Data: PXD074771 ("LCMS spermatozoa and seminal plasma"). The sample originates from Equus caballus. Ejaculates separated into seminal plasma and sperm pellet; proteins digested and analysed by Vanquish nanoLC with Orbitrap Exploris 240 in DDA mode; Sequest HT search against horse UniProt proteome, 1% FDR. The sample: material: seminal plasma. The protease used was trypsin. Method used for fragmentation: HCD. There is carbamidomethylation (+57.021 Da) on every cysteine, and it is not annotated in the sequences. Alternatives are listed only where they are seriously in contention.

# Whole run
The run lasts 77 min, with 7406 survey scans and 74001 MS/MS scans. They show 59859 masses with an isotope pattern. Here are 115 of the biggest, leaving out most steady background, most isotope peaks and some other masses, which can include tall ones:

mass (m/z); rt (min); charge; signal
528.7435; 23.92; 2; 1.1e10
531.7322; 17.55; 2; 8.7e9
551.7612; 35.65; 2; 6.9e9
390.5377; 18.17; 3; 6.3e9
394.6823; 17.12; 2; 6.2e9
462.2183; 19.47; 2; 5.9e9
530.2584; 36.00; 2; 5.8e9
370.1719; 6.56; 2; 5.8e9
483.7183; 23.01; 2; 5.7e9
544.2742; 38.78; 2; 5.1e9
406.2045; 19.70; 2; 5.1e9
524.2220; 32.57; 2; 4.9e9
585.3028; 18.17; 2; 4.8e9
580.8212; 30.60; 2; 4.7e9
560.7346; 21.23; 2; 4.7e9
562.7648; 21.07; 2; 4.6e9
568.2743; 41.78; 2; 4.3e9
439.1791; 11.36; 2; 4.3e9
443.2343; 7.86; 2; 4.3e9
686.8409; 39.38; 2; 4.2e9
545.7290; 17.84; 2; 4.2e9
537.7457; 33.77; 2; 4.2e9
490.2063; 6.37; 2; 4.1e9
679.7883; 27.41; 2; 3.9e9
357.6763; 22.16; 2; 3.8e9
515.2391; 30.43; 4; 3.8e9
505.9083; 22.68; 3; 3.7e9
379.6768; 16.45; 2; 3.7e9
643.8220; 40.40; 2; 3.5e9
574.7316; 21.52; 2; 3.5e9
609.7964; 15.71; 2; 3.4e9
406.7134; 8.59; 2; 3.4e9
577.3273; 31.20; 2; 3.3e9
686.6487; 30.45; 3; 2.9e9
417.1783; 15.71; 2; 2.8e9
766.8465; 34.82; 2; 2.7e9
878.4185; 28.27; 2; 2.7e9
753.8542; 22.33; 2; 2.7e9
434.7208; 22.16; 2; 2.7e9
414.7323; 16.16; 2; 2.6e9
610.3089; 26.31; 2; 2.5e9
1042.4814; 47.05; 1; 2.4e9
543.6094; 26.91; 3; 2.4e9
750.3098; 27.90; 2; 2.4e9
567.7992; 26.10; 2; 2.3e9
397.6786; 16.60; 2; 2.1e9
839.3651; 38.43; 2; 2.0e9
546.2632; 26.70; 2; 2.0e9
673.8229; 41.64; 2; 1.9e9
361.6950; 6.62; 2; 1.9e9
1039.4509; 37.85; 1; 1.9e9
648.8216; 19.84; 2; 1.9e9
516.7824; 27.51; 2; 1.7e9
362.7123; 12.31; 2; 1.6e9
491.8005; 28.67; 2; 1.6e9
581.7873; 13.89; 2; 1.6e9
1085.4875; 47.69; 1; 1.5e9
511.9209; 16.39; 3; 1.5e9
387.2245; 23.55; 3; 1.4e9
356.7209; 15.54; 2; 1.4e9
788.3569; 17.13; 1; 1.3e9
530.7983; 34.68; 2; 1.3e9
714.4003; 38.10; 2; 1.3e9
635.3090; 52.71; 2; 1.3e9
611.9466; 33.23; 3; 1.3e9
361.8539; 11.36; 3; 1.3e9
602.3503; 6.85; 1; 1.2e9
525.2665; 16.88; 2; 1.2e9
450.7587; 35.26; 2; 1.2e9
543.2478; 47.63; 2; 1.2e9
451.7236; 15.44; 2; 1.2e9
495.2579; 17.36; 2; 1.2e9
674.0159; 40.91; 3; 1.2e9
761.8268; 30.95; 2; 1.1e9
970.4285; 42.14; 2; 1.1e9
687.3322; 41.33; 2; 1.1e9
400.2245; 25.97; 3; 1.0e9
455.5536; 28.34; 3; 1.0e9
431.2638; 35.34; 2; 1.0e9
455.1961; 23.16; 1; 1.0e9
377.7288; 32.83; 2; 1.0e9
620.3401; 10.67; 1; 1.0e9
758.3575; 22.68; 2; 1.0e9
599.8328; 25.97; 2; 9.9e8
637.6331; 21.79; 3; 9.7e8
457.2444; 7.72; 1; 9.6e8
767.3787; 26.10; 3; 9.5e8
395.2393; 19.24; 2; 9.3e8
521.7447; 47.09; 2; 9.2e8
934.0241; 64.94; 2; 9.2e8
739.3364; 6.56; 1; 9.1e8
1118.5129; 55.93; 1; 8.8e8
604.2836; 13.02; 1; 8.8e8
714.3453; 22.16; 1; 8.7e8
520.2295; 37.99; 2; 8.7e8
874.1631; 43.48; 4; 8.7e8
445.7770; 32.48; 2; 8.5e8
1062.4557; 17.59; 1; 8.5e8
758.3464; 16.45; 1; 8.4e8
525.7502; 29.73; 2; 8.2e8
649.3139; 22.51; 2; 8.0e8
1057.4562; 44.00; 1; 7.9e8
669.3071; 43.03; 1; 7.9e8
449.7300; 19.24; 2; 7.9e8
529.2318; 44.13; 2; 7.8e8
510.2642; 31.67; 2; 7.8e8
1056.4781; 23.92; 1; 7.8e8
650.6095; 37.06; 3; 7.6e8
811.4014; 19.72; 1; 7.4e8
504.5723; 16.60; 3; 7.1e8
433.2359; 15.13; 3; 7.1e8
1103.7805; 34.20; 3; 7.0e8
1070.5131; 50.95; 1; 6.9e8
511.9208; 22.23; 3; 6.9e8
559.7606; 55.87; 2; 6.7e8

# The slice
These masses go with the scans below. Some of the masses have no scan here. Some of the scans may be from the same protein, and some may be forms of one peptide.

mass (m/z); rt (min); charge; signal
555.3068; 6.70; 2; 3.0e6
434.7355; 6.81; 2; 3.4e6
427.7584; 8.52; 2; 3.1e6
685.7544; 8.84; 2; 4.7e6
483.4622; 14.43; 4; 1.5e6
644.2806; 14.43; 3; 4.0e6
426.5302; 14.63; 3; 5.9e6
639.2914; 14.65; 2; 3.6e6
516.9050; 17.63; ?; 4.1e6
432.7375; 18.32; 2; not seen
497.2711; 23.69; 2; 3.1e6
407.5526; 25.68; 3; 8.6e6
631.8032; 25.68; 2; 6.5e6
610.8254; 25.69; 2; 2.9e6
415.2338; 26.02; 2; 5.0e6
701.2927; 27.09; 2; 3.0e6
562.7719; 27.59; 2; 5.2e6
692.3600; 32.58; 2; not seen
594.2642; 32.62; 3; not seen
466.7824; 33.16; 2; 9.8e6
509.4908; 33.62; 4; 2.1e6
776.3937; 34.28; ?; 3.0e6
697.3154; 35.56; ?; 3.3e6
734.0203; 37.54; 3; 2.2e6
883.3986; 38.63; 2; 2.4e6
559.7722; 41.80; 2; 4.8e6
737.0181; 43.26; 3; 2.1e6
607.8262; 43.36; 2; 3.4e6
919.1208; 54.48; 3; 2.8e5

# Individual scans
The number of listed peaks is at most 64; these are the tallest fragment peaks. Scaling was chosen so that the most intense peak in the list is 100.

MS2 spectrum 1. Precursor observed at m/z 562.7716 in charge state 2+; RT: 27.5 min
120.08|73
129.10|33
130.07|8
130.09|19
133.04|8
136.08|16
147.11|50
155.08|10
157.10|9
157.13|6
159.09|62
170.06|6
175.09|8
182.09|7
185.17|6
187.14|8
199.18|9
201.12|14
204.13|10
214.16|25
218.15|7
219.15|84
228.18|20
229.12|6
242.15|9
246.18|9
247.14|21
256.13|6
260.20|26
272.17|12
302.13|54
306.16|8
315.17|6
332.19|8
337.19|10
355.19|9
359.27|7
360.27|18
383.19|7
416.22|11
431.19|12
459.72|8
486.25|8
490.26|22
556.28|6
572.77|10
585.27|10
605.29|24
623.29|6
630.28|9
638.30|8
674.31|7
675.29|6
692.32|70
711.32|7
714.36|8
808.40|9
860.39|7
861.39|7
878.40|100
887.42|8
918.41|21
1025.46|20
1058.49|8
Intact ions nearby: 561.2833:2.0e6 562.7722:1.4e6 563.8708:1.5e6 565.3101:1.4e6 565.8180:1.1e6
Peak assignments: 147.11 y1 +K; 204.13 y2 +G; 332.19 y3 +Q; 490.26 y5 +GT; 605.29 y6 +D; 692.32 y7 +S; 878.40 y8 +W; 1025.46 y9 +F; 247.14 b2 +VF; 129.10 y1-H2O; 130.09 y1-NH3; 315.17 y3-NH3; 674.31 y7-H2O; 675.29 y7-NH3; 860.39 y8-H2O; 431.19 y8-NH3^2; 219.15 a2; 120.08 immonium F; 159.09 immonium W; 861.39 y8-H2O iso1
Candidate sequences:
* VFWSDGTQGK, probability 99%

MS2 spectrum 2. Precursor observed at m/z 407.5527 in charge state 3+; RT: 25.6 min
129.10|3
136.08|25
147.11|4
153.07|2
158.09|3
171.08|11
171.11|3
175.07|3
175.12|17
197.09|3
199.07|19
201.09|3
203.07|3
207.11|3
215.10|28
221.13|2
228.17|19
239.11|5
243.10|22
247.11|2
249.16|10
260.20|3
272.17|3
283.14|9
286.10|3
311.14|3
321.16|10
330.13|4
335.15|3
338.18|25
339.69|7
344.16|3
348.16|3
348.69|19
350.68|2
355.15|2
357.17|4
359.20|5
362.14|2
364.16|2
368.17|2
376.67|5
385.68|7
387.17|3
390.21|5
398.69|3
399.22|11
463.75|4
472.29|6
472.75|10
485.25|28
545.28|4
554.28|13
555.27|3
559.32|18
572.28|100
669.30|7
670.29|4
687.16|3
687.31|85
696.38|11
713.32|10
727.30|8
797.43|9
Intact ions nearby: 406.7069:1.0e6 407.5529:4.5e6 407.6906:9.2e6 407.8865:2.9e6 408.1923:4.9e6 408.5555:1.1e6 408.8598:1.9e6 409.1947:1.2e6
Peak assignments: 175.12 y1 +R; 272.17 y2 +P; 359.20 y3 +S; 472.29 y4 +L; 559.32 y5 +S; 696.38 y6 +H; 348.69 y6^2; 797.43 y7 +T; 399.22 y7^2; 472.75 y8^2 +F; 554.28 y9^2 +Y; 158.09 y1-NH3; 339.69 y6-H2O^2; 390.21 y7-H2O^2; 463.75 y8-H2O^2; 545.28 y9-H2O^2; 249.16 a2; 338.18 HSL internal; 136.08 immonium Y
Candidate sequences:
* IYFTHSLSPR, probability 99%

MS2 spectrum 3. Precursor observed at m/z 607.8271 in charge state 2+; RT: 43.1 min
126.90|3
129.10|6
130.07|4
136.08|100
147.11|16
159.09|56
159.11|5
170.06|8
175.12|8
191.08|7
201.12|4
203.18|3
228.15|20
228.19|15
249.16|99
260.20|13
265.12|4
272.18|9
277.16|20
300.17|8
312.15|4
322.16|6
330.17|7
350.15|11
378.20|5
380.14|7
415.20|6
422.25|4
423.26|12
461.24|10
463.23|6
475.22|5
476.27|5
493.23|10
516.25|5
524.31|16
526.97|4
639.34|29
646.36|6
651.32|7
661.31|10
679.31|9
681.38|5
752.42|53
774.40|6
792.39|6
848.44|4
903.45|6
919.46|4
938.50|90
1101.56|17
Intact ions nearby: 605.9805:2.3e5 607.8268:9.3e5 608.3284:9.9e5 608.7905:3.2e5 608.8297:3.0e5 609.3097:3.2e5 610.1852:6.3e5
Peak assignments: 147.11 y1 +K; 260.20 y2 +L; 423.26 y3 +Y; 524.31 y4 +T; 639.34 y5 +D; 752.42 y6 +L; 938.50 y7 +W; 1101.56 y8 +Y; 277.16 b2 +LY; 463.23 b3 +W; 792.39 b6 +LDT; 129.10 y1-H2O; 461.24 y7-NH3^2; 249.16 a2; 265.12 TY internal; 272.18 WL-CO internal; 300.17 WL internal; 312.15 LDT-H2O internal; 322.16 YW-CO internal; 330.17 LDT internal; 350.15 YW internal; 378.20 TYL internal; 380.14 DTY internal; 415.20 WLD internal; 493.23 LDTY internal; 136.08 immonium Y; 159.09 immonium W
Candidate sequences:
* LYWLDTYLK, probability 99%

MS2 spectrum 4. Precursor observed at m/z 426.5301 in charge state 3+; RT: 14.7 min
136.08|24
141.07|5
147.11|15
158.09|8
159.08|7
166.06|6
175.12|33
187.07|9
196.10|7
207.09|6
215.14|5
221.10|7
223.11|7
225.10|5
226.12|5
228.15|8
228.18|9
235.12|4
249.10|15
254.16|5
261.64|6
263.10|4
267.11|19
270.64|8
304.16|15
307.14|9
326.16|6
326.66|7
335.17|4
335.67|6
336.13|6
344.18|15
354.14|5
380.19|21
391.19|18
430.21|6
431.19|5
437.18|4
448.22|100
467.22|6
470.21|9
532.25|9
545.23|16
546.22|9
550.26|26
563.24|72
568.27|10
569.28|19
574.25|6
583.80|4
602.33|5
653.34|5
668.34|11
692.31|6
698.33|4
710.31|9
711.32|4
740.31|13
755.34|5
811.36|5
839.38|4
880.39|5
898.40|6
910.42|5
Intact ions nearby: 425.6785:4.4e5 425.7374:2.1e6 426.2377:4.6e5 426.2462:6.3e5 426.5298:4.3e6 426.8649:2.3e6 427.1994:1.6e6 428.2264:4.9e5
Peak assignments: 175.12 y1 +R; 304.16 y2 +E; 391.19 y3 +S; 196.10 y3^2; 448.22 y4 +G; 563.24 y5 +D; 710.31 y6 +F; 811.36 y7 +T; 898.40 y8 +S; 380.19 b3 +IEH; 467.22 b4 +S; 568.27 b5 +T; 158.09 y1-NH3; 430.21 y4-H2O; 431.19 y4-NH3; 545.23 y5-H2O; 692.31 y6-H2O; 550.26 b5-H2O; 215.14 a2; 207.09 HS-H2O internal; 225.10 HS internal; 249.10 EH-H2O internal; 263.10 FD internal; 267.11 EH internal; 336.13 EHS-H2O internal; 354.14 EHS internal
Candidate sequences:
* IEHSTFDGSER, probability 99%

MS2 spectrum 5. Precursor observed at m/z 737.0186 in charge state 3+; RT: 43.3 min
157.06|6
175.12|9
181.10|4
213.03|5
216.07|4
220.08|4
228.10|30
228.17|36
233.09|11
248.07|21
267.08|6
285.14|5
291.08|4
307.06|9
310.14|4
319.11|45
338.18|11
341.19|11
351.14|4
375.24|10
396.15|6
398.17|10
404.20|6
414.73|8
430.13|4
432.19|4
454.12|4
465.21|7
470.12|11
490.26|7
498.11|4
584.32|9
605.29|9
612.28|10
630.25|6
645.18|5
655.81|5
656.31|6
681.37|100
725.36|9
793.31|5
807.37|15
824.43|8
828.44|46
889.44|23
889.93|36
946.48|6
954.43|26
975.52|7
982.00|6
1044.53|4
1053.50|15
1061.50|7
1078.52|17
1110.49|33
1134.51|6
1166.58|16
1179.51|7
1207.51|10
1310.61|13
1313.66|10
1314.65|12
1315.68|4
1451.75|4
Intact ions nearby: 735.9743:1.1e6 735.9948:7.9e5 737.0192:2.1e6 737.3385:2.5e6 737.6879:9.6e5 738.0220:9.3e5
Peak assignments: 175.12 y1 +R; 375.24 y3 +SL; 490.26 y4 +D; 605.29 y5 +D; 807.37 y7 +AM; 954.43 y8 +F; 1053.50 y9 +V; 1166.58 y10 +L; 1313.66 y11 +F; 889.44 y15^2; 1061.50 y18^2 +CAI; 248.07 b2 +SC; 319.11 b3 +A; 432.19 b4 +I; 612.28 b6-H2O; 220.08 a2; 404.20 a4; 465.21 PTEH internal; 725.36 PTEHFL internal; 889.93 y15^2 iso1
Candidate sequences:
* SCAIPTEHFLVFAMDDSLR, probability 99%

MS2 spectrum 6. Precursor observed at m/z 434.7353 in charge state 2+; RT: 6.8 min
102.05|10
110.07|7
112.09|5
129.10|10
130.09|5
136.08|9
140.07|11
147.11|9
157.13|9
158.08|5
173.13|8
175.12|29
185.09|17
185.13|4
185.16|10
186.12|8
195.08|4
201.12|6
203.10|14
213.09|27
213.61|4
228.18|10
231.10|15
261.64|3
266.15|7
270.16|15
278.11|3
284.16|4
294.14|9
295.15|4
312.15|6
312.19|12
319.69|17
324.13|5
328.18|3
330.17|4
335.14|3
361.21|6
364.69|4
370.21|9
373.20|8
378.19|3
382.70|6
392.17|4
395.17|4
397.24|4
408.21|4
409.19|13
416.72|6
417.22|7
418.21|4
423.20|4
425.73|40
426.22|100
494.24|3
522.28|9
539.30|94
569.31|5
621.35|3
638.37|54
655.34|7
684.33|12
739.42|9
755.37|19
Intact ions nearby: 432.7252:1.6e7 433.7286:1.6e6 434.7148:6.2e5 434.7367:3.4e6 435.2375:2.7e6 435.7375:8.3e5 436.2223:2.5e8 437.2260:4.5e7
Peak assignments: 175.12 y1 +R; 426.22 y3 +NH; 539.30 y4 +I; 270.16 y4^2; 638.37 y5 +V; 319.69 y5^2; 739.42 y6 +T; 370.21 y6^2; 231.10 b2 +ET; 330.17 b3 +V; 295.15 y2-NH3; 408.21 y3-H2O; 409.19 y3-NH3; 522.28 y4-NH3; 261.64 y4-NH3^2; 621.35 y5-NH3; 361.21 y6-H2O^2; 213.09 b2-H2O; 312.15 b3-H2O; 102.05 a1; 203.10 a2; 425.73 precursor-H2O^2; 173.13 TV-CO internal; 201.12 TV internal; 110.07 immonium H; 112.09 immonium R-NH3
Candidate sequences:
* ETVINHR, probability 98%

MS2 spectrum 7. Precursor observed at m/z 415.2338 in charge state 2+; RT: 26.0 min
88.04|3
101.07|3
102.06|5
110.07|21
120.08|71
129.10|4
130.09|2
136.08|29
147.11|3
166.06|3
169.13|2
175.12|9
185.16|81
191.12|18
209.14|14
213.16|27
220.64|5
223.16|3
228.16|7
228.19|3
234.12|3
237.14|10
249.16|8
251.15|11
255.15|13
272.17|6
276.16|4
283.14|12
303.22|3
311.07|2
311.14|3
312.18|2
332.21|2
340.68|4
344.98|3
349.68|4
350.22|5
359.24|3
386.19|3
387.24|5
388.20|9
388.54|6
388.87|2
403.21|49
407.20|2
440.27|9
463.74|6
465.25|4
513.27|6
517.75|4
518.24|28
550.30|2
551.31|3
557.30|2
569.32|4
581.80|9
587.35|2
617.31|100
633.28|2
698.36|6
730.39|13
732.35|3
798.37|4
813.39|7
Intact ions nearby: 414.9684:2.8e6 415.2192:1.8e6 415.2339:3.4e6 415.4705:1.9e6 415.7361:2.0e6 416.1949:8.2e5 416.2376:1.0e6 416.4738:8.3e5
Peak assignments: 175.12 y1 +R; 272.17 y2 +P; 403.21 y3 +M; 518.24 y4 +D; 617.31 y5 +V; 730.39 y6 +I; 213.16 b2 +VI; 255.15 y2-NH3; 386.19 y3-NH3; 185.16 a2; 88.04 immonium D
Candidate sequences:
* VIVDMPR, probability 99%
Further peaks fit a co-eluting peptide: AFYLHVLDEEHRK/4 at m/z 414.97, with 147.11 y1; 303.22 y2; 440.27 y3; 569.32 y4; 698.36 y5; 813.39 y6

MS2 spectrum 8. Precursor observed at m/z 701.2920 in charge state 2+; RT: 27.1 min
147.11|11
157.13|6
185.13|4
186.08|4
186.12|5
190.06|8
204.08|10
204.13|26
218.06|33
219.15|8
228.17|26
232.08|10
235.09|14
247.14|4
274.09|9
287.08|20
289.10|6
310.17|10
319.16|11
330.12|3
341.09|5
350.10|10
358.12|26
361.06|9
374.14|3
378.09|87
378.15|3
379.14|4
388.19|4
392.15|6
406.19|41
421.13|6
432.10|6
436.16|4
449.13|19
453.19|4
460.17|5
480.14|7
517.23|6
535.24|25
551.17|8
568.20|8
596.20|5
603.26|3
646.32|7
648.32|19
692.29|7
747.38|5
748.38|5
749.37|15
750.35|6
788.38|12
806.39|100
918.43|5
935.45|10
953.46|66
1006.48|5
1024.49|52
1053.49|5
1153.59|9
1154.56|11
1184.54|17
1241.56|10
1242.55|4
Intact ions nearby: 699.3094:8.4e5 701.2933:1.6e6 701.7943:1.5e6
Peak assignments: 147.11 y1 +K; 204.13 y2 +G; 319.16 y3 +D; 406.19 y4 +S; 535.24 y5 +E; 648.32 y6 +L; 749.37 y7 +T; 806.39 y8 +G; 953.46 y9 +F; 1024.49 y10 +A; 1184.54 y11 +C; 1241.56 y12 +G; 218.06 b2 +CG; 378.09 b3 +C; 449.13 b4 +A; 596.20 b5 +F; 186.12 y2-H2O; 388.19 y4-H2O; 517.23 y5-H2O; 788.38 y8-H2O; 935.45 y9-H2O; 1006.48 y10-H2O; 190.06 a2; 350.10 a3; 421.13 a4; 568.20 a5; 692.29 precursor-H2O^2; 204.08 CA-CO internal; 232.08 CA internal; 289.10 GCA internal; 379.14 CAF internal; 436.16 GCAF internal
Candidate sequences:
* CGCAFGTLESDGK, probability 99%

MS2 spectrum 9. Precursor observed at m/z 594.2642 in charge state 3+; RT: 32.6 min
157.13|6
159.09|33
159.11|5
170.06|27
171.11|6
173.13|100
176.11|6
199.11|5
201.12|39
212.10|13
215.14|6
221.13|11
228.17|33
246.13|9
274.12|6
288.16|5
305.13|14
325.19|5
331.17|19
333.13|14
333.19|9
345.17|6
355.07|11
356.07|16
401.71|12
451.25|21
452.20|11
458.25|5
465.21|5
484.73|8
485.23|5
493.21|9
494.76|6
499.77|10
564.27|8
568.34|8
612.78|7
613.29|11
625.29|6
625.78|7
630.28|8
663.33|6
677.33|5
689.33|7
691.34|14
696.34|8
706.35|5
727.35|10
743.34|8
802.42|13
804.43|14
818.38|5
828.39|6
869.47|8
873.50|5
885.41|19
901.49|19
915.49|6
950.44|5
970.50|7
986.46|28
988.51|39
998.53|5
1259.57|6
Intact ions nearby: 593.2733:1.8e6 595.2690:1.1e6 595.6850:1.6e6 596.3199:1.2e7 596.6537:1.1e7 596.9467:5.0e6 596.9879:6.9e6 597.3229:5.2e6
Peak assignments: 333.19 y2 +WK; 677.33 y5 +SEQ; 950.44 y7 +CI; 1259.57 y10 +N[+0.9840]GH; 630.28 y10^2; 221.13 a2; 159.09 immonium W
Candidate sequences:
* FTCLN[+0.9840]GHCISEQWK, probability 30%

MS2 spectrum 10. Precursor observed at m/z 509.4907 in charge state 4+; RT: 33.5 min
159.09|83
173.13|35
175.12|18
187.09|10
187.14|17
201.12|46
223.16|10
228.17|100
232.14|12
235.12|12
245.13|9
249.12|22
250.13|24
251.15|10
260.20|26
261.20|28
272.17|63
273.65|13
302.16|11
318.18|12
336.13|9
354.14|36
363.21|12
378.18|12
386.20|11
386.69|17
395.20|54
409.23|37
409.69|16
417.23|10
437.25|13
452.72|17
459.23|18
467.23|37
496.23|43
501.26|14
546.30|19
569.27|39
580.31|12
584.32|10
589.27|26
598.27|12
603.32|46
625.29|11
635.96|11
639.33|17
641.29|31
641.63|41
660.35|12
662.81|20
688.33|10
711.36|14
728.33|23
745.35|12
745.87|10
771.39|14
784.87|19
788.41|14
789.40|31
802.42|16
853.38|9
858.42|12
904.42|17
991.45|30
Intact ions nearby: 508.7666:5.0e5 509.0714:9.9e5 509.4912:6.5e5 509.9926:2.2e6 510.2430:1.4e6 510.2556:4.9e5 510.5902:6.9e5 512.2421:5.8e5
Peak assignments: 175.12 y1 +R; 272.17 y2 +P; 409.23 y3 +H; 546.30 y4 +H; 273.65 y4^2; 603.32 y5 +G; 302.16 y5^2; 789.40 y6 +W; 395.20 y6^2; 904.42 y7 +D; 452.72 y7^2; 991.45 y8 +S; 496.23 y8^2; 589.27 y9^2 +W; 662.81 y10^2 +F; 728.33 y11^2 +M; 784.87 y12^2 +L; 853.38 y13^2 +H; 569.27 y13^3; 641.29 y15^3 +SE; 201.12 b2 +IS; 467.23 b4 +EH; 580.31 b5 +L; 711.36 b6 +M; 858.42 b7 +F; 386.69 y6-NH3^2; 173.13 a2; 223.16 HL-CO internal; 235.12 HP internal; 245.13 LM internal; 251.15 HL internal; 336.13 SEH-H2O internal; 354.14 SEH internal; 159.09 immonium W; 641.63 y15^3 iso1
Candidate sequences:
* ISEHLMFWSDWGHHPR, probability 99%

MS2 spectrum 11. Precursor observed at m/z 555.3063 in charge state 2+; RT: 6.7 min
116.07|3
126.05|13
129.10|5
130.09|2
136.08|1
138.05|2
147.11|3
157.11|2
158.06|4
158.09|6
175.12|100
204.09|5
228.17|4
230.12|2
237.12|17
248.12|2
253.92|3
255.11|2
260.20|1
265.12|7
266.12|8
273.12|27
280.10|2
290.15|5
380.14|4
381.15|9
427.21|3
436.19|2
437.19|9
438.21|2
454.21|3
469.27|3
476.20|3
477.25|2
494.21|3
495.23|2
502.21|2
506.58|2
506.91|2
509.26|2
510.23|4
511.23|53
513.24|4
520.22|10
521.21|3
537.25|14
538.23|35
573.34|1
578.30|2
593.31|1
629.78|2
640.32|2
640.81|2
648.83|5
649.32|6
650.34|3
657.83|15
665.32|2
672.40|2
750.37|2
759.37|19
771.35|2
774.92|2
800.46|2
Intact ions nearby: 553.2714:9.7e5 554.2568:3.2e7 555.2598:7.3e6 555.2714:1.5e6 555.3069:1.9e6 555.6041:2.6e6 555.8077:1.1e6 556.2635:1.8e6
Peak assignments: 147.11 y1 +K; 573.34 y5; 672.40 y6 +V; 800.46 y7 +Q; 469.27 y8^2 +H; 438.21 b4; 129.10 y1-H2O; 130.09 y1-NH3
Candidate sequences:
* ATHQVIQANK, probability 90%

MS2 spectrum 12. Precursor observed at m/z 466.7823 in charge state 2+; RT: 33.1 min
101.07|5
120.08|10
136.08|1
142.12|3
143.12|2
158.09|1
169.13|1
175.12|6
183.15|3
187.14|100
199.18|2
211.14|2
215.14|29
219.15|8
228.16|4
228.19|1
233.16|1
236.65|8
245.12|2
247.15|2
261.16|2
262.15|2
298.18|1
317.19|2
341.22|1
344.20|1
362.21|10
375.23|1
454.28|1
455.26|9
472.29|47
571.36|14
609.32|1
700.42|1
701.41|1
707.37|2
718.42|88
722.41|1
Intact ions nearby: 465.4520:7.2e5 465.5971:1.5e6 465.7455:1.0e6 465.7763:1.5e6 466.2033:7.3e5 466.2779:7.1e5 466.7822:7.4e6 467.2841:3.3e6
Peak assignments: 175.12 y1 +R; 262.15 y2 +S; 375.23 y3 +L; 472.29 y4 +P; 236.65 y4^2; 571.36 y5 +V; 718.42 y6 +F; 215.14 b2 +TI; 362.21 b3 +F; 158.09 y1-NH3; 245.12 y2-NH3; 454.28 y4-H2O; 455.26 y4-NH3; 700.42 y6-H2O; 701.41 y6-NH3; 344.20 b3-H2O; 187.14 a2; 183.15 PL-CO internal; 211.14 PL internal; 219.15 FV-CO internal; 233.16 IF-CO internal; 247.15 FV internal; 261.16 IF internal; 298.18 PLS internal; 120.08 immonium F
Candidate sequences:
* TIFVPLSR, probability 99%

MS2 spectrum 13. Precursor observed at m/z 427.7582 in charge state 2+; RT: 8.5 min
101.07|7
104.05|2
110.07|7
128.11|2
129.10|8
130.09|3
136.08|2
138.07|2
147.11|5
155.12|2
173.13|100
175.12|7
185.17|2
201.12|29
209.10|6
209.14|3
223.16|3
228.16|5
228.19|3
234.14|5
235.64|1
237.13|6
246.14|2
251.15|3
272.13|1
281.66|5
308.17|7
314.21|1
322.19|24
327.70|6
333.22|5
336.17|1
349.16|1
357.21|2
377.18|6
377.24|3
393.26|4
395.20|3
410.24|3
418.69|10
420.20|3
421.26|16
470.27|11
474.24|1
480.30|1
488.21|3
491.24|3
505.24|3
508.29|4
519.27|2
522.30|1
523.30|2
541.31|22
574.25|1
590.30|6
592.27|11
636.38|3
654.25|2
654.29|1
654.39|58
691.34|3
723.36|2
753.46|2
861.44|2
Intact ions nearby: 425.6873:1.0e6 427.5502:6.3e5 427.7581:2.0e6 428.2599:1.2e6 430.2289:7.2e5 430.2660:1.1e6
Peak assignments: 147.11 y1 +K; 234.14 y2 +S; 333.22 y3 +V; 470.27 y4 +H; 235.64 y4^2; 541.31 y5 +A; 654.39 y6 +I; 327.70 y6^2; 753.46 y7 +V; 377.24 y7^2; 201.12 b2 +TV; 314.21 b3 +I; 522.30 b5 +AH; 129.10 y1-H2O; 130.09 y1-NH3; 523.30 y5-H2O; 636.38 y6-H2O; 173.13 a2; 209.10 AH internal; 209.14 HV-CO internal; 237.13 HV internal; 308.17 AHV internal; 322.19 IAH internal; 395.20 AHVS internal; 421.26 VIAH internal; 110.07 immonium H
Candidate sequences:
* TVIAHVSK, probability 99%

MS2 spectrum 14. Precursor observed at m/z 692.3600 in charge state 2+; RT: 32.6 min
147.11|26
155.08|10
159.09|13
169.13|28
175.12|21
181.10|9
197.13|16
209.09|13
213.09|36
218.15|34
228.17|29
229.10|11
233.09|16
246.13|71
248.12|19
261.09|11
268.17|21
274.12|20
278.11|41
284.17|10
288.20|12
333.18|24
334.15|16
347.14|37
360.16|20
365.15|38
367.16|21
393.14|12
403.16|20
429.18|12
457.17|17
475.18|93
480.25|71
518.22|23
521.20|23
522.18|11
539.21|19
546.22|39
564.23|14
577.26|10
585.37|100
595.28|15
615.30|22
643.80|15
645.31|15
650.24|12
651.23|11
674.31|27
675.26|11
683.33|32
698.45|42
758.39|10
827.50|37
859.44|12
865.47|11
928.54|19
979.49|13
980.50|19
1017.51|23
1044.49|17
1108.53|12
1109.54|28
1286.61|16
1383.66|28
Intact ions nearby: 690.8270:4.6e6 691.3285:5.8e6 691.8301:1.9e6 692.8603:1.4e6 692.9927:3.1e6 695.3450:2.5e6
Peak assignments: 175.12 y1 +R; 288.20 y2 +I; 585.37 y5 +PTV; 698.45 y6 +L; 827.50 y7 +E; 928.54 y8 +T; 209.09 b2-H2O; 539.21 b5-H2O
Candidate sequences:
* EPDNTELPTVIR, probability 99%

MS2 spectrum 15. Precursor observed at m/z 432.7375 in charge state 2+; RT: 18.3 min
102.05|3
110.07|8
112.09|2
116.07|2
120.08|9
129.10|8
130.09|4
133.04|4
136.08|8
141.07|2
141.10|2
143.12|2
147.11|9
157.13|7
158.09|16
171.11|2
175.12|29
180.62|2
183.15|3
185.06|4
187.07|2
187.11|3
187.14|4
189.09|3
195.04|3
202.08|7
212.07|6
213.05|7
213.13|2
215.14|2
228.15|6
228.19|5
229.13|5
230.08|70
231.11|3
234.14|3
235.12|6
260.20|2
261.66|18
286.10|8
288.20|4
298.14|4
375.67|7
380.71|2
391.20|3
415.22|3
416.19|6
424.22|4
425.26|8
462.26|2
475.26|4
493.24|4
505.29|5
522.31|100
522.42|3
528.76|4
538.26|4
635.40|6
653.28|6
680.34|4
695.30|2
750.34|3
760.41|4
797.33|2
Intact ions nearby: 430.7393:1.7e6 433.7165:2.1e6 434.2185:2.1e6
Peak assignments: 175.12 y1 +R; 288.20 y2 +L; 425.26 y3 +H; 522.31 y4 +P; 261.66 y4^2; 635.40 y5 +I; 230.08 b2 +DN; 158.09 y1-NH3; 505.29 y4-NH3; 212.07 b2-H2O; 213.05 b2-NH3; 202.08 a2; 235.12 PH internal; 110.07 immonium H; 112.09 immonium R-NH3
Candidate sequences:
* DNIPHLR, probability 99%

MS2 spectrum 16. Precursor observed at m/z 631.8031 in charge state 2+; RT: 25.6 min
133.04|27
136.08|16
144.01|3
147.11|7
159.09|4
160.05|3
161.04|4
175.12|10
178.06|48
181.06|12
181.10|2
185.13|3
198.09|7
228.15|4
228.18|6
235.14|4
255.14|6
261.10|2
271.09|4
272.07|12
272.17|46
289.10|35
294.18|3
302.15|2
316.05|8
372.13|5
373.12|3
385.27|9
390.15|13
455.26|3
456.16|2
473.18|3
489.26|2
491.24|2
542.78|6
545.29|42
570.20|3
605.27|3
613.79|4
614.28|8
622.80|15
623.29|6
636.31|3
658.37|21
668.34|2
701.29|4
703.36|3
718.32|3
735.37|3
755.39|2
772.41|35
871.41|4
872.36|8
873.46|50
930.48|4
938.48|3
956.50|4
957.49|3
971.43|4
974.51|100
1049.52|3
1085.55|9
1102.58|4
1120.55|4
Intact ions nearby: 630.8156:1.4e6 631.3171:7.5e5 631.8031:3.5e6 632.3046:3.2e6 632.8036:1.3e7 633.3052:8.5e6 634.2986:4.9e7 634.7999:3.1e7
Peak assignments: 175.12 y1 +R; 272.17 y2 +P; 545.29 y4 +CI; 658.37 y5 +I; 772.41 y6 +N; 873.46 y7 +T; 974.51 y8 +T; 1102.58 y9 +Q; 289.10 b2 +CQ; 390.15 b3 +T; 718.32 b6 +TNI; 255.14 y2-NH3; 755.39 y6-NH3; 956.50 y8-H2O; 957.49 y8-NH3; 1085.55 y9-NH3; 542.78 y9-H2O^2; 271.09 b2-H2O; 272.07 b2-NH3; 372.13 b3-H2O; 373.12 b3-NH3; 473.18 b4-H2O; 701.29 b6-NH3; 133.04 a1; 622.80 precursor-H2O^2; 623.29 precursor-NH3^2
Candidate sequences:
* CQTTNICIPR, probability 99%

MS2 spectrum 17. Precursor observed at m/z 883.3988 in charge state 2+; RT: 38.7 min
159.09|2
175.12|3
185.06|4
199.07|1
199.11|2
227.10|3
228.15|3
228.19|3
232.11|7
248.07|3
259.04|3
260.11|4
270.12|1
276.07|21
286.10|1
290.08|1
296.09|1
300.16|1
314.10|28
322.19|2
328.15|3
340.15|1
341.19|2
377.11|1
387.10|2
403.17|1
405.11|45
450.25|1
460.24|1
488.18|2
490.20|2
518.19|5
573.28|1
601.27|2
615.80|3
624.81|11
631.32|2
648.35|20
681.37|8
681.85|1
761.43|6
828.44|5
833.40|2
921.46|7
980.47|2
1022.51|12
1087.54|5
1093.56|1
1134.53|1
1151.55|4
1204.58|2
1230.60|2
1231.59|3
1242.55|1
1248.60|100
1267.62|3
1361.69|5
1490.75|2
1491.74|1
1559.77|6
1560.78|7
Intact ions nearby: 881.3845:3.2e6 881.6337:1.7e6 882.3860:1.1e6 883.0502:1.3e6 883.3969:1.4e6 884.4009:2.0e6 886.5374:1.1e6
Peak assignments: 175.12 y1 +R; 322.19 y2 +F; 450.25 y3 +Q; 648.35 y5 +PT; 761.43 y6 +L; 921.46 y7 +C; 1022.51 y8 +T; 1151.55 y9 +E; 1248.60 y10 +P; 624.81 y10^2; 1361.69 y11 +L; 276.07 b2 +DC; 405.11 b3 +E; 518.19 b4 +L; 631.32 y5-NH3; 1134.53 y9-NH3; 1230.60 y10-H2O; 1231.59 y10-NH3; 615.80 y10-H2O^2; 387.10 b3-H2O; 248.07 a2; 377.11 a3; 490.20 a4; 199.11 PT internal; 227.10 PE internal; 290.08 CE internal; 328.15 PET internal; 403.17 CEL internal; 488.18 PETC internal; 601.27 PETCL internal
Candidate sequences:
* DCELPETCLPTQFR, probability 99%

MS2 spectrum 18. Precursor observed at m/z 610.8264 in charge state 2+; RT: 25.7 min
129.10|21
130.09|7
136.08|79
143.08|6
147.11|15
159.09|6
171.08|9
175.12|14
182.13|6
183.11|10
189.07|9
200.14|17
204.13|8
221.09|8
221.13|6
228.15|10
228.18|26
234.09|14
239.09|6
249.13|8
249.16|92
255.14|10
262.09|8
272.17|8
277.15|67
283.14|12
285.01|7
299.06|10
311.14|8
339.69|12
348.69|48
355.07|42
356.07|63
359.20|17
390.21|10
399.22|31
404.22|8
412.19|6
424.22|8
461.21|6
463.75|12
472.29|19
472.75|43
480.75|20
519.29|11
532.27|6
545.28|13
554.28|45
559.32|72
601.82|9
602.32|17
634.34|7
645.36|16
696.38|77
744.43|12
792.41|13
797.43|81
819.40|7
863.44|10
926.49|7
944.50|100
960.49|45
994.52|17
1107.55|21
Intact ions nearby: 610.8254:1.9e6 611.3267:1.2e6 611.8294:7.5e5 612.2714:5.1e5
The same neutral mass as scan 2, at another charge and at about the same time. Shared peaks include that scan's y4, y5, y6, y6^2, y7, y7^2, y8^2 and y9^2.
Peak assignments: 175.12 y1 +R; 272.17 y2 +P; 359.20 y3 +S; 472.29 y4 +L; 559.32 y5 +S; 696.38 y6 +H; 348.69 y6^2; 797.43 y7 +T; 399.22 y7^2; 944.50 y8 +F; 472.75 y8^2; 1107.55 y9 +Y; 554.28 y9^2; 277.15 b2 +IY; 424.22 b3 +F; 255.14 y2-NH3; 339.69 y6-H2O^2; 390.21 y7-H2O^2; 926.49 y8-H2O; 463.75 y8-H2O^2; 545.28 y9-H2O^2; 249.16 a2; 601.82 precursor-H2O^2; 221.13 FT-CO internal; 249.13 FT internal; 283.14 YF-CO internal; 311.14 YF internal; 412.19 YFT internal; 136.08 immonium Y
Candidate sequences:
* IYFTHSLSPR, probability 99%
Further peaks fit a co-eluting peptide: QVSYVIQAEGK/2 at m/z 611.33, with 147.11 y1; 204.13 y2; 404.22 y4; 532.27 y5; 645.36 y6; 994.52 y9

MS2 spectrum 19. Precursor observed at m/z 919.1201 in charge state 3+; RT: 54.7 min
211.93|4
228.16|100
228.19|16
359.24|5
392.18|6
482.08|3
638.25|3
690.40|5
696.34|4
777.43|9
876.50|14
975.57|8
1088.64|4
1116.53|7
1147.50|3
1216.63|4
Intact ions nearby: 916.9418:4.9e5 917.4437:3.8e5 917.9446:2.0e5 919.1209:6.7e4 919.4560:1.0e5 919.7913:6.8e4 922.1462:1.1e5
Peak assignments: 359.24 y3 +AIR; 690.40 y6 +MLS; 777.43 y7 +S; 876.50 y8 +V; 975.57 y9 +V; 1088.64 y10 +I; 696.34 b6
Candidate sequences:
* LNPDQQTCSPYESFIVVSMLSAIR, probability 90%

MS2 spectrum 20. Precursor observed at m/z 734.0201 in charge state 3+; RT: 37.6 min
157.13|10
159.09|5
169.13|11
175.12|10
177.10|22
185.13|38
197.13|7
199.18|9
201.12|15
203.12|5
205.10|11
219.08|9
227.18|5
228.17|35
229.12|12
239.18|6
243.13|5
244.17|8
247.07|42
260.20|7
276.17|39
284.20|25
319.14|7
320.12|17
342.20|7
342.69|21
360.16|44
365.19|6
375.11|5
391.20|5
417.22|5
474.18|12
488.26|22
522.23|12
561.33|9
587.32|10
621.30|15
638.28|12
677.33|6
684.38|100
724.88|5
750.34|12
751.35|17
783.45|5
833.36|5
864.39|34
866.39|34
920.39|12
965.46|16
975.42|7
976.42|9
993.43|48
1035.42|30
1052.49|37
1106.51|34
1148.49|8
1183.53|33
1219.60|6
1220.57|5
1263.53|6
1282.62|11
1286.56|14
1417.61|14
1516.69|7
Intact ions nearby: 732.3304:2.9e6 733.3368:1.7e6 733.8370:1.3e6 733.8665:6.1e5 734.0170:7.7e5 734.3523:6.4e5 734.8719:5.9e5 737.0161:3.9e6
Peak assignments: 175.12 y1 +R; 417.22 y4 +GQG; 488.26 y5 +A; 587.32 y6 +V; 684.38 y7 +P; 342.69 y7^2; 783.45 y8 +V; 205.10 b2 +GF; 319.14 b3 +N; 1286.56 b12; 1417.61 b13 +M; 1516.69 b14 +V; 177.10 a2; 342.20 LDL internal
Candidate sequences:
* GFNLDLSDHSEAMVPVAGQGR, probability 90%

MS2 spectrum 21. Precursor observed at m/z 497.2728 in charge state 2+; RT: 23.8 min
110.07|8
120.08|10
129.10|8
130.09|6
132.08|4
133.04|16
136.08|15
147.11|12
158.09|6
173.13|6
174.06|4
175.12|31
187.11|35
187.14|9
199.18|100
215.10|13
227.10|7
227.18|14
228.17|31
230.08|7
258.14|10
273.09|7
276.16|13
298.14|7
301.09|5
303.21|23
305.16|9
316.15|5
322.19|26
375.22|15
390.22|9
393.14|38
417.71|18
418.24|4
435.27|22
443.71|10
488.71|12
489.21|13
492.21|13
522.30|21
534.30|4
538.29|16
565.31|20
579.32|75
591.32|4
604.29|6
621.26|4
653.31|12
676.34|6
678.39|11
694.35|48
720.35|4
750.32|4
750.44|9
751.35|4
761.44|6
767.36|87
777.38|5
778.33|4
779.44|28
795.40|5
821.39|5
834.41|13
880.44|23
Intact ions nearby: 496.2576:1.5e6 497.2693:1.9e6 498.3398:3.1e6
Peak assignments: 175.12 y1 +R; 303.21 y2 +K; 418.24 y3 +D; 565.31 y4 +F; 678.39 y5 +I; 779.44 y6 +T; 390.22 y6^2; 215.10 b2 +DV; 316.15 b3 +T; 158.09 y1-NH3; 298.14 b3-H2O; 187.11 a2; 120.08 immonium F
Candidate sequences:
* DVTIFDKR, probability 99%

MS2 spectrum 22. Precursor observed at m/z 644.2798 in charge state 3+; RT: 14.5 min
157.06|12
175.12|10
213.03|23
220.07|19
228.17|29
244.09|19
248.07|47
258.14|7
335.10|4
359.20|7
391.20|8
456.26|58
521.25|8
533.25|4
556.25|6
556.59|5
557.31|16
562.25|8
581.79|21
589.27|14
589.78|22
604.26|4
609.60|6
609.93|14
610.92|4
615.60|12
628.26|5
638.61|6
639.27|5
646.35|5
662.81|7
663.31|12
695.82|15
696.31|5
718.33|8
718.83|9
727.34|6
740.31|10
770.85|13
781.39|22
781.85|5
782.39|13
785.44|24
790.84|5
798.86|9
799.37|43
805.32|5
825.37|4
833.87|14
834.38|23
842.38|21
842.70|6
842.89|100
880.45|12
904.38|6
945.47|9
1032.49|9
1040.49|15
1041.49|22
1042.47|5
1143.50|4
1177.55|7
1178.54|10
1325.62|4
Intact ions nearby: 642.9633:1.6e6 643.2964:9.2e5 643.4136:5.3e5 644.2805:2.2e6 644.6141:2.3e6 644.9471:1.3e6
Peak assignments: 175.12 y1 +R; 359.20 y3 +PS; 456.26 y4 +P; 557.31 y5 +T; 781.39 y7 +HS; 391.20 y7^2; 880.45 y8 +V; 1040.49 y9 +C; 1177.55 y10 +H; 589.27 y10^2; 662.81 y11^2 +F; 798.86 y14^2 +GSQ; 842.38 y15^2 +S; 248.07 b2 +SC; 335.10 b3 +S; 718.33 y12-NH3^2; 833.87 y15-NH3^2; 220.07 a2; 638.61 precursor-NH3^3; 718.83 y12-NH3^2 iso1; 834.38 y15-NH3^2 iso1
Candidate sequences:
* SCSGSQFHCVHSTPPSR, probability 99%

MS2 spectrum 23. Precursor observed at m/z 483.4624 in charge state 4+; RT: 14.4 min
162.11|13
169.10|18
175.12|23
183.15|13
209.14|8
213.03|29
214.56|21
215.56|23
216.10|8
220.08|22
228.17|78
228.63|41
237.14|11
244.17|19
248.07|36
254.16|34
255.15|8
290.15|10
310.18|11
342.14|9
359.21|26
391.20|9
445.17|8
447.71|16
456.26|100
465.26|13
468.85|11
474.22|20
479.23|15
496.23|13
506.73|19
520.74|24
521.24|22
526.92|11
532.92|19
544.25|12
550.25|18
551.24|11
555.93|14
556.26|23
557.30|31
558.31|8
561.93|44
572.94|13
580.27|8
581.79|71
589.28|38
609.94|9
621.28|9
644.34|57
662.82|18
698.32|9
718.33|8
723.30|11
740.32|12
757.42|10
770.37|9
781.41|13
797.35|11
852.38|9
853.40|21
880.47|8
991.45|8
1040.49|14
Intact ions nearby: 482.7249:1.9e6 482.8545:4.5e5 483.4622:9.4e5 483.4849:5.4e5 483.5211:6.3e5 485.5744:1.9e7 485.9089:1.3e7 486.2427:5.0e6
The same neutral mass as scan 22, at another charge and at about the same time. The peaks in common include scan 22's y4, y5, y7, y7^2, y8, y9, y10^2 and y11^2.
Peak assignments: 175.12 y1 +R; 359.21 y3 +PS; 456.26 y4 +P; 228.63 y4^2; 557.30 y5 +T; 644.34 y6 +S; 781.41 y7 +H; 391.20 y7^2; 880.47 y8 +V; 1040.49 y9 +C; 520.74 y9^2; 589.28 y10^2 +H; 662.82 y11^2 +F; 770.37 y13^2 +SQ; 532.92 y14^3 +G; 561.93 y15^3 +S; 248.07 b2 +SC; 580.27 y10-H2O^2; 718.33 y12-NH3^2; 220.08 a2; 209.14 VH-CO internal; 216.10 SQ internal; 237.14 VH internal
Candidate sequences:
* SCSGSQFHCVHSTPPSR, probability 99%

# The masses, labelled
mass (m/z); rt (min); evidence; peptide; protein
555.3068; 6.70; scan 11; ATHQVIQANK; LRP2
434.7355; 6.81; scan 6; ETVINHR; LRP2
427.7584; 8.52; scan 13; TVIAHVSK; LRP2
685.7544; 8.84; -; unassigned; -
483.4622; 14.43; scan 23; SCSGSQFHCVHSTPPSR; LRP2
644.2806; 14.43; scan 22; SCSGSQFHCVHSTPPSR; LRP2
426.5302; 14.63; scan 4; IEHSTFDGSER; LRP2
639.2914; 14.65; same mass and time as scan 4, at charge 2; IEHSTFDGSER; LRP2
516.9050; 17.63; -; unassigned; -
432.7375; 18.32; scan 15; DNIPHLR; LRP2
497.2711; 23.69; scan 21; DVTIFDKR; LRP2
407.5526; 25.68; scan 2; IYFTHSLSPR; LRP2
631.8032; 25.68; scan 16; CQTTNICIPR; LRP2
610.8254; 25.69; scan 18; IYFTHSLSPR; LRP2
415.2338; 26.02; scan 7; VIVDMPR; LRP2
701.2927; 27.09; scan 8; CGCAFGTLESDGK; LRP2
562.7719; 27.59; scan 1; VFWSDGTQGK; LRP2
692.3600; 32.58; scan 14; EPDNTELPTVIR; LRP2
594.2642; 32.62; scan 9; FTCLN[+0.9840]GHCISEQWK (only a guess); LRP2, if the peptide is right
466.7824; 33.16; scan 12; TIFVPLSR; LRP2
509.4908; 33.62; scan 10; ISEHLMFWSDWGHHPR; LRP2
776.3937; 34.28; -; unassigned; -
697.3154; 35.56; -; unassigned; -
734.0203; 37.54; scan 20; GFNLDLSDHSEAMVPVAGQGR; LRP2
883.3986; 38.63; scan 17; DCELPETCLPTQFR; LRP2
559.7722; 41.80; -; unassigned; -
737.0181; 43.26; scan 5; SCAIPTEHFLVFAMDDSLR; LRP2
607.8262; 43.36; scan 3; LYWLDTYLK; LRP2
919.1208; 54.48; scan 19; LNPDQQTCSPYESFIVVSMLSAIR; LRP2

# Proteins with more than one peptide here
- Scans 1, 2, 3, 4, 5, 6, 7, 8, 10, 11, 12, 13, 14, 15, 16, 17, 18, 19, 20, 21, 22 and 23: 20 peptides of Low-density lipoprotein receptor-related protein 2 (LRP2, F6ZGI6). These scans cover residues 899-909, 1148-1161, 1486-1495, 1569-1584, 1667-1676, 1818-1825, 2005-2011, 2057-2101, 2193-2199, 2312-2323, 2331-2338, 2374-2405, 2439-2448, 2507-2514, 2835-2844, 2953-2969, 3268-3274 and 3290-3298 of its 4662 residues. Scan 9 may belong here too.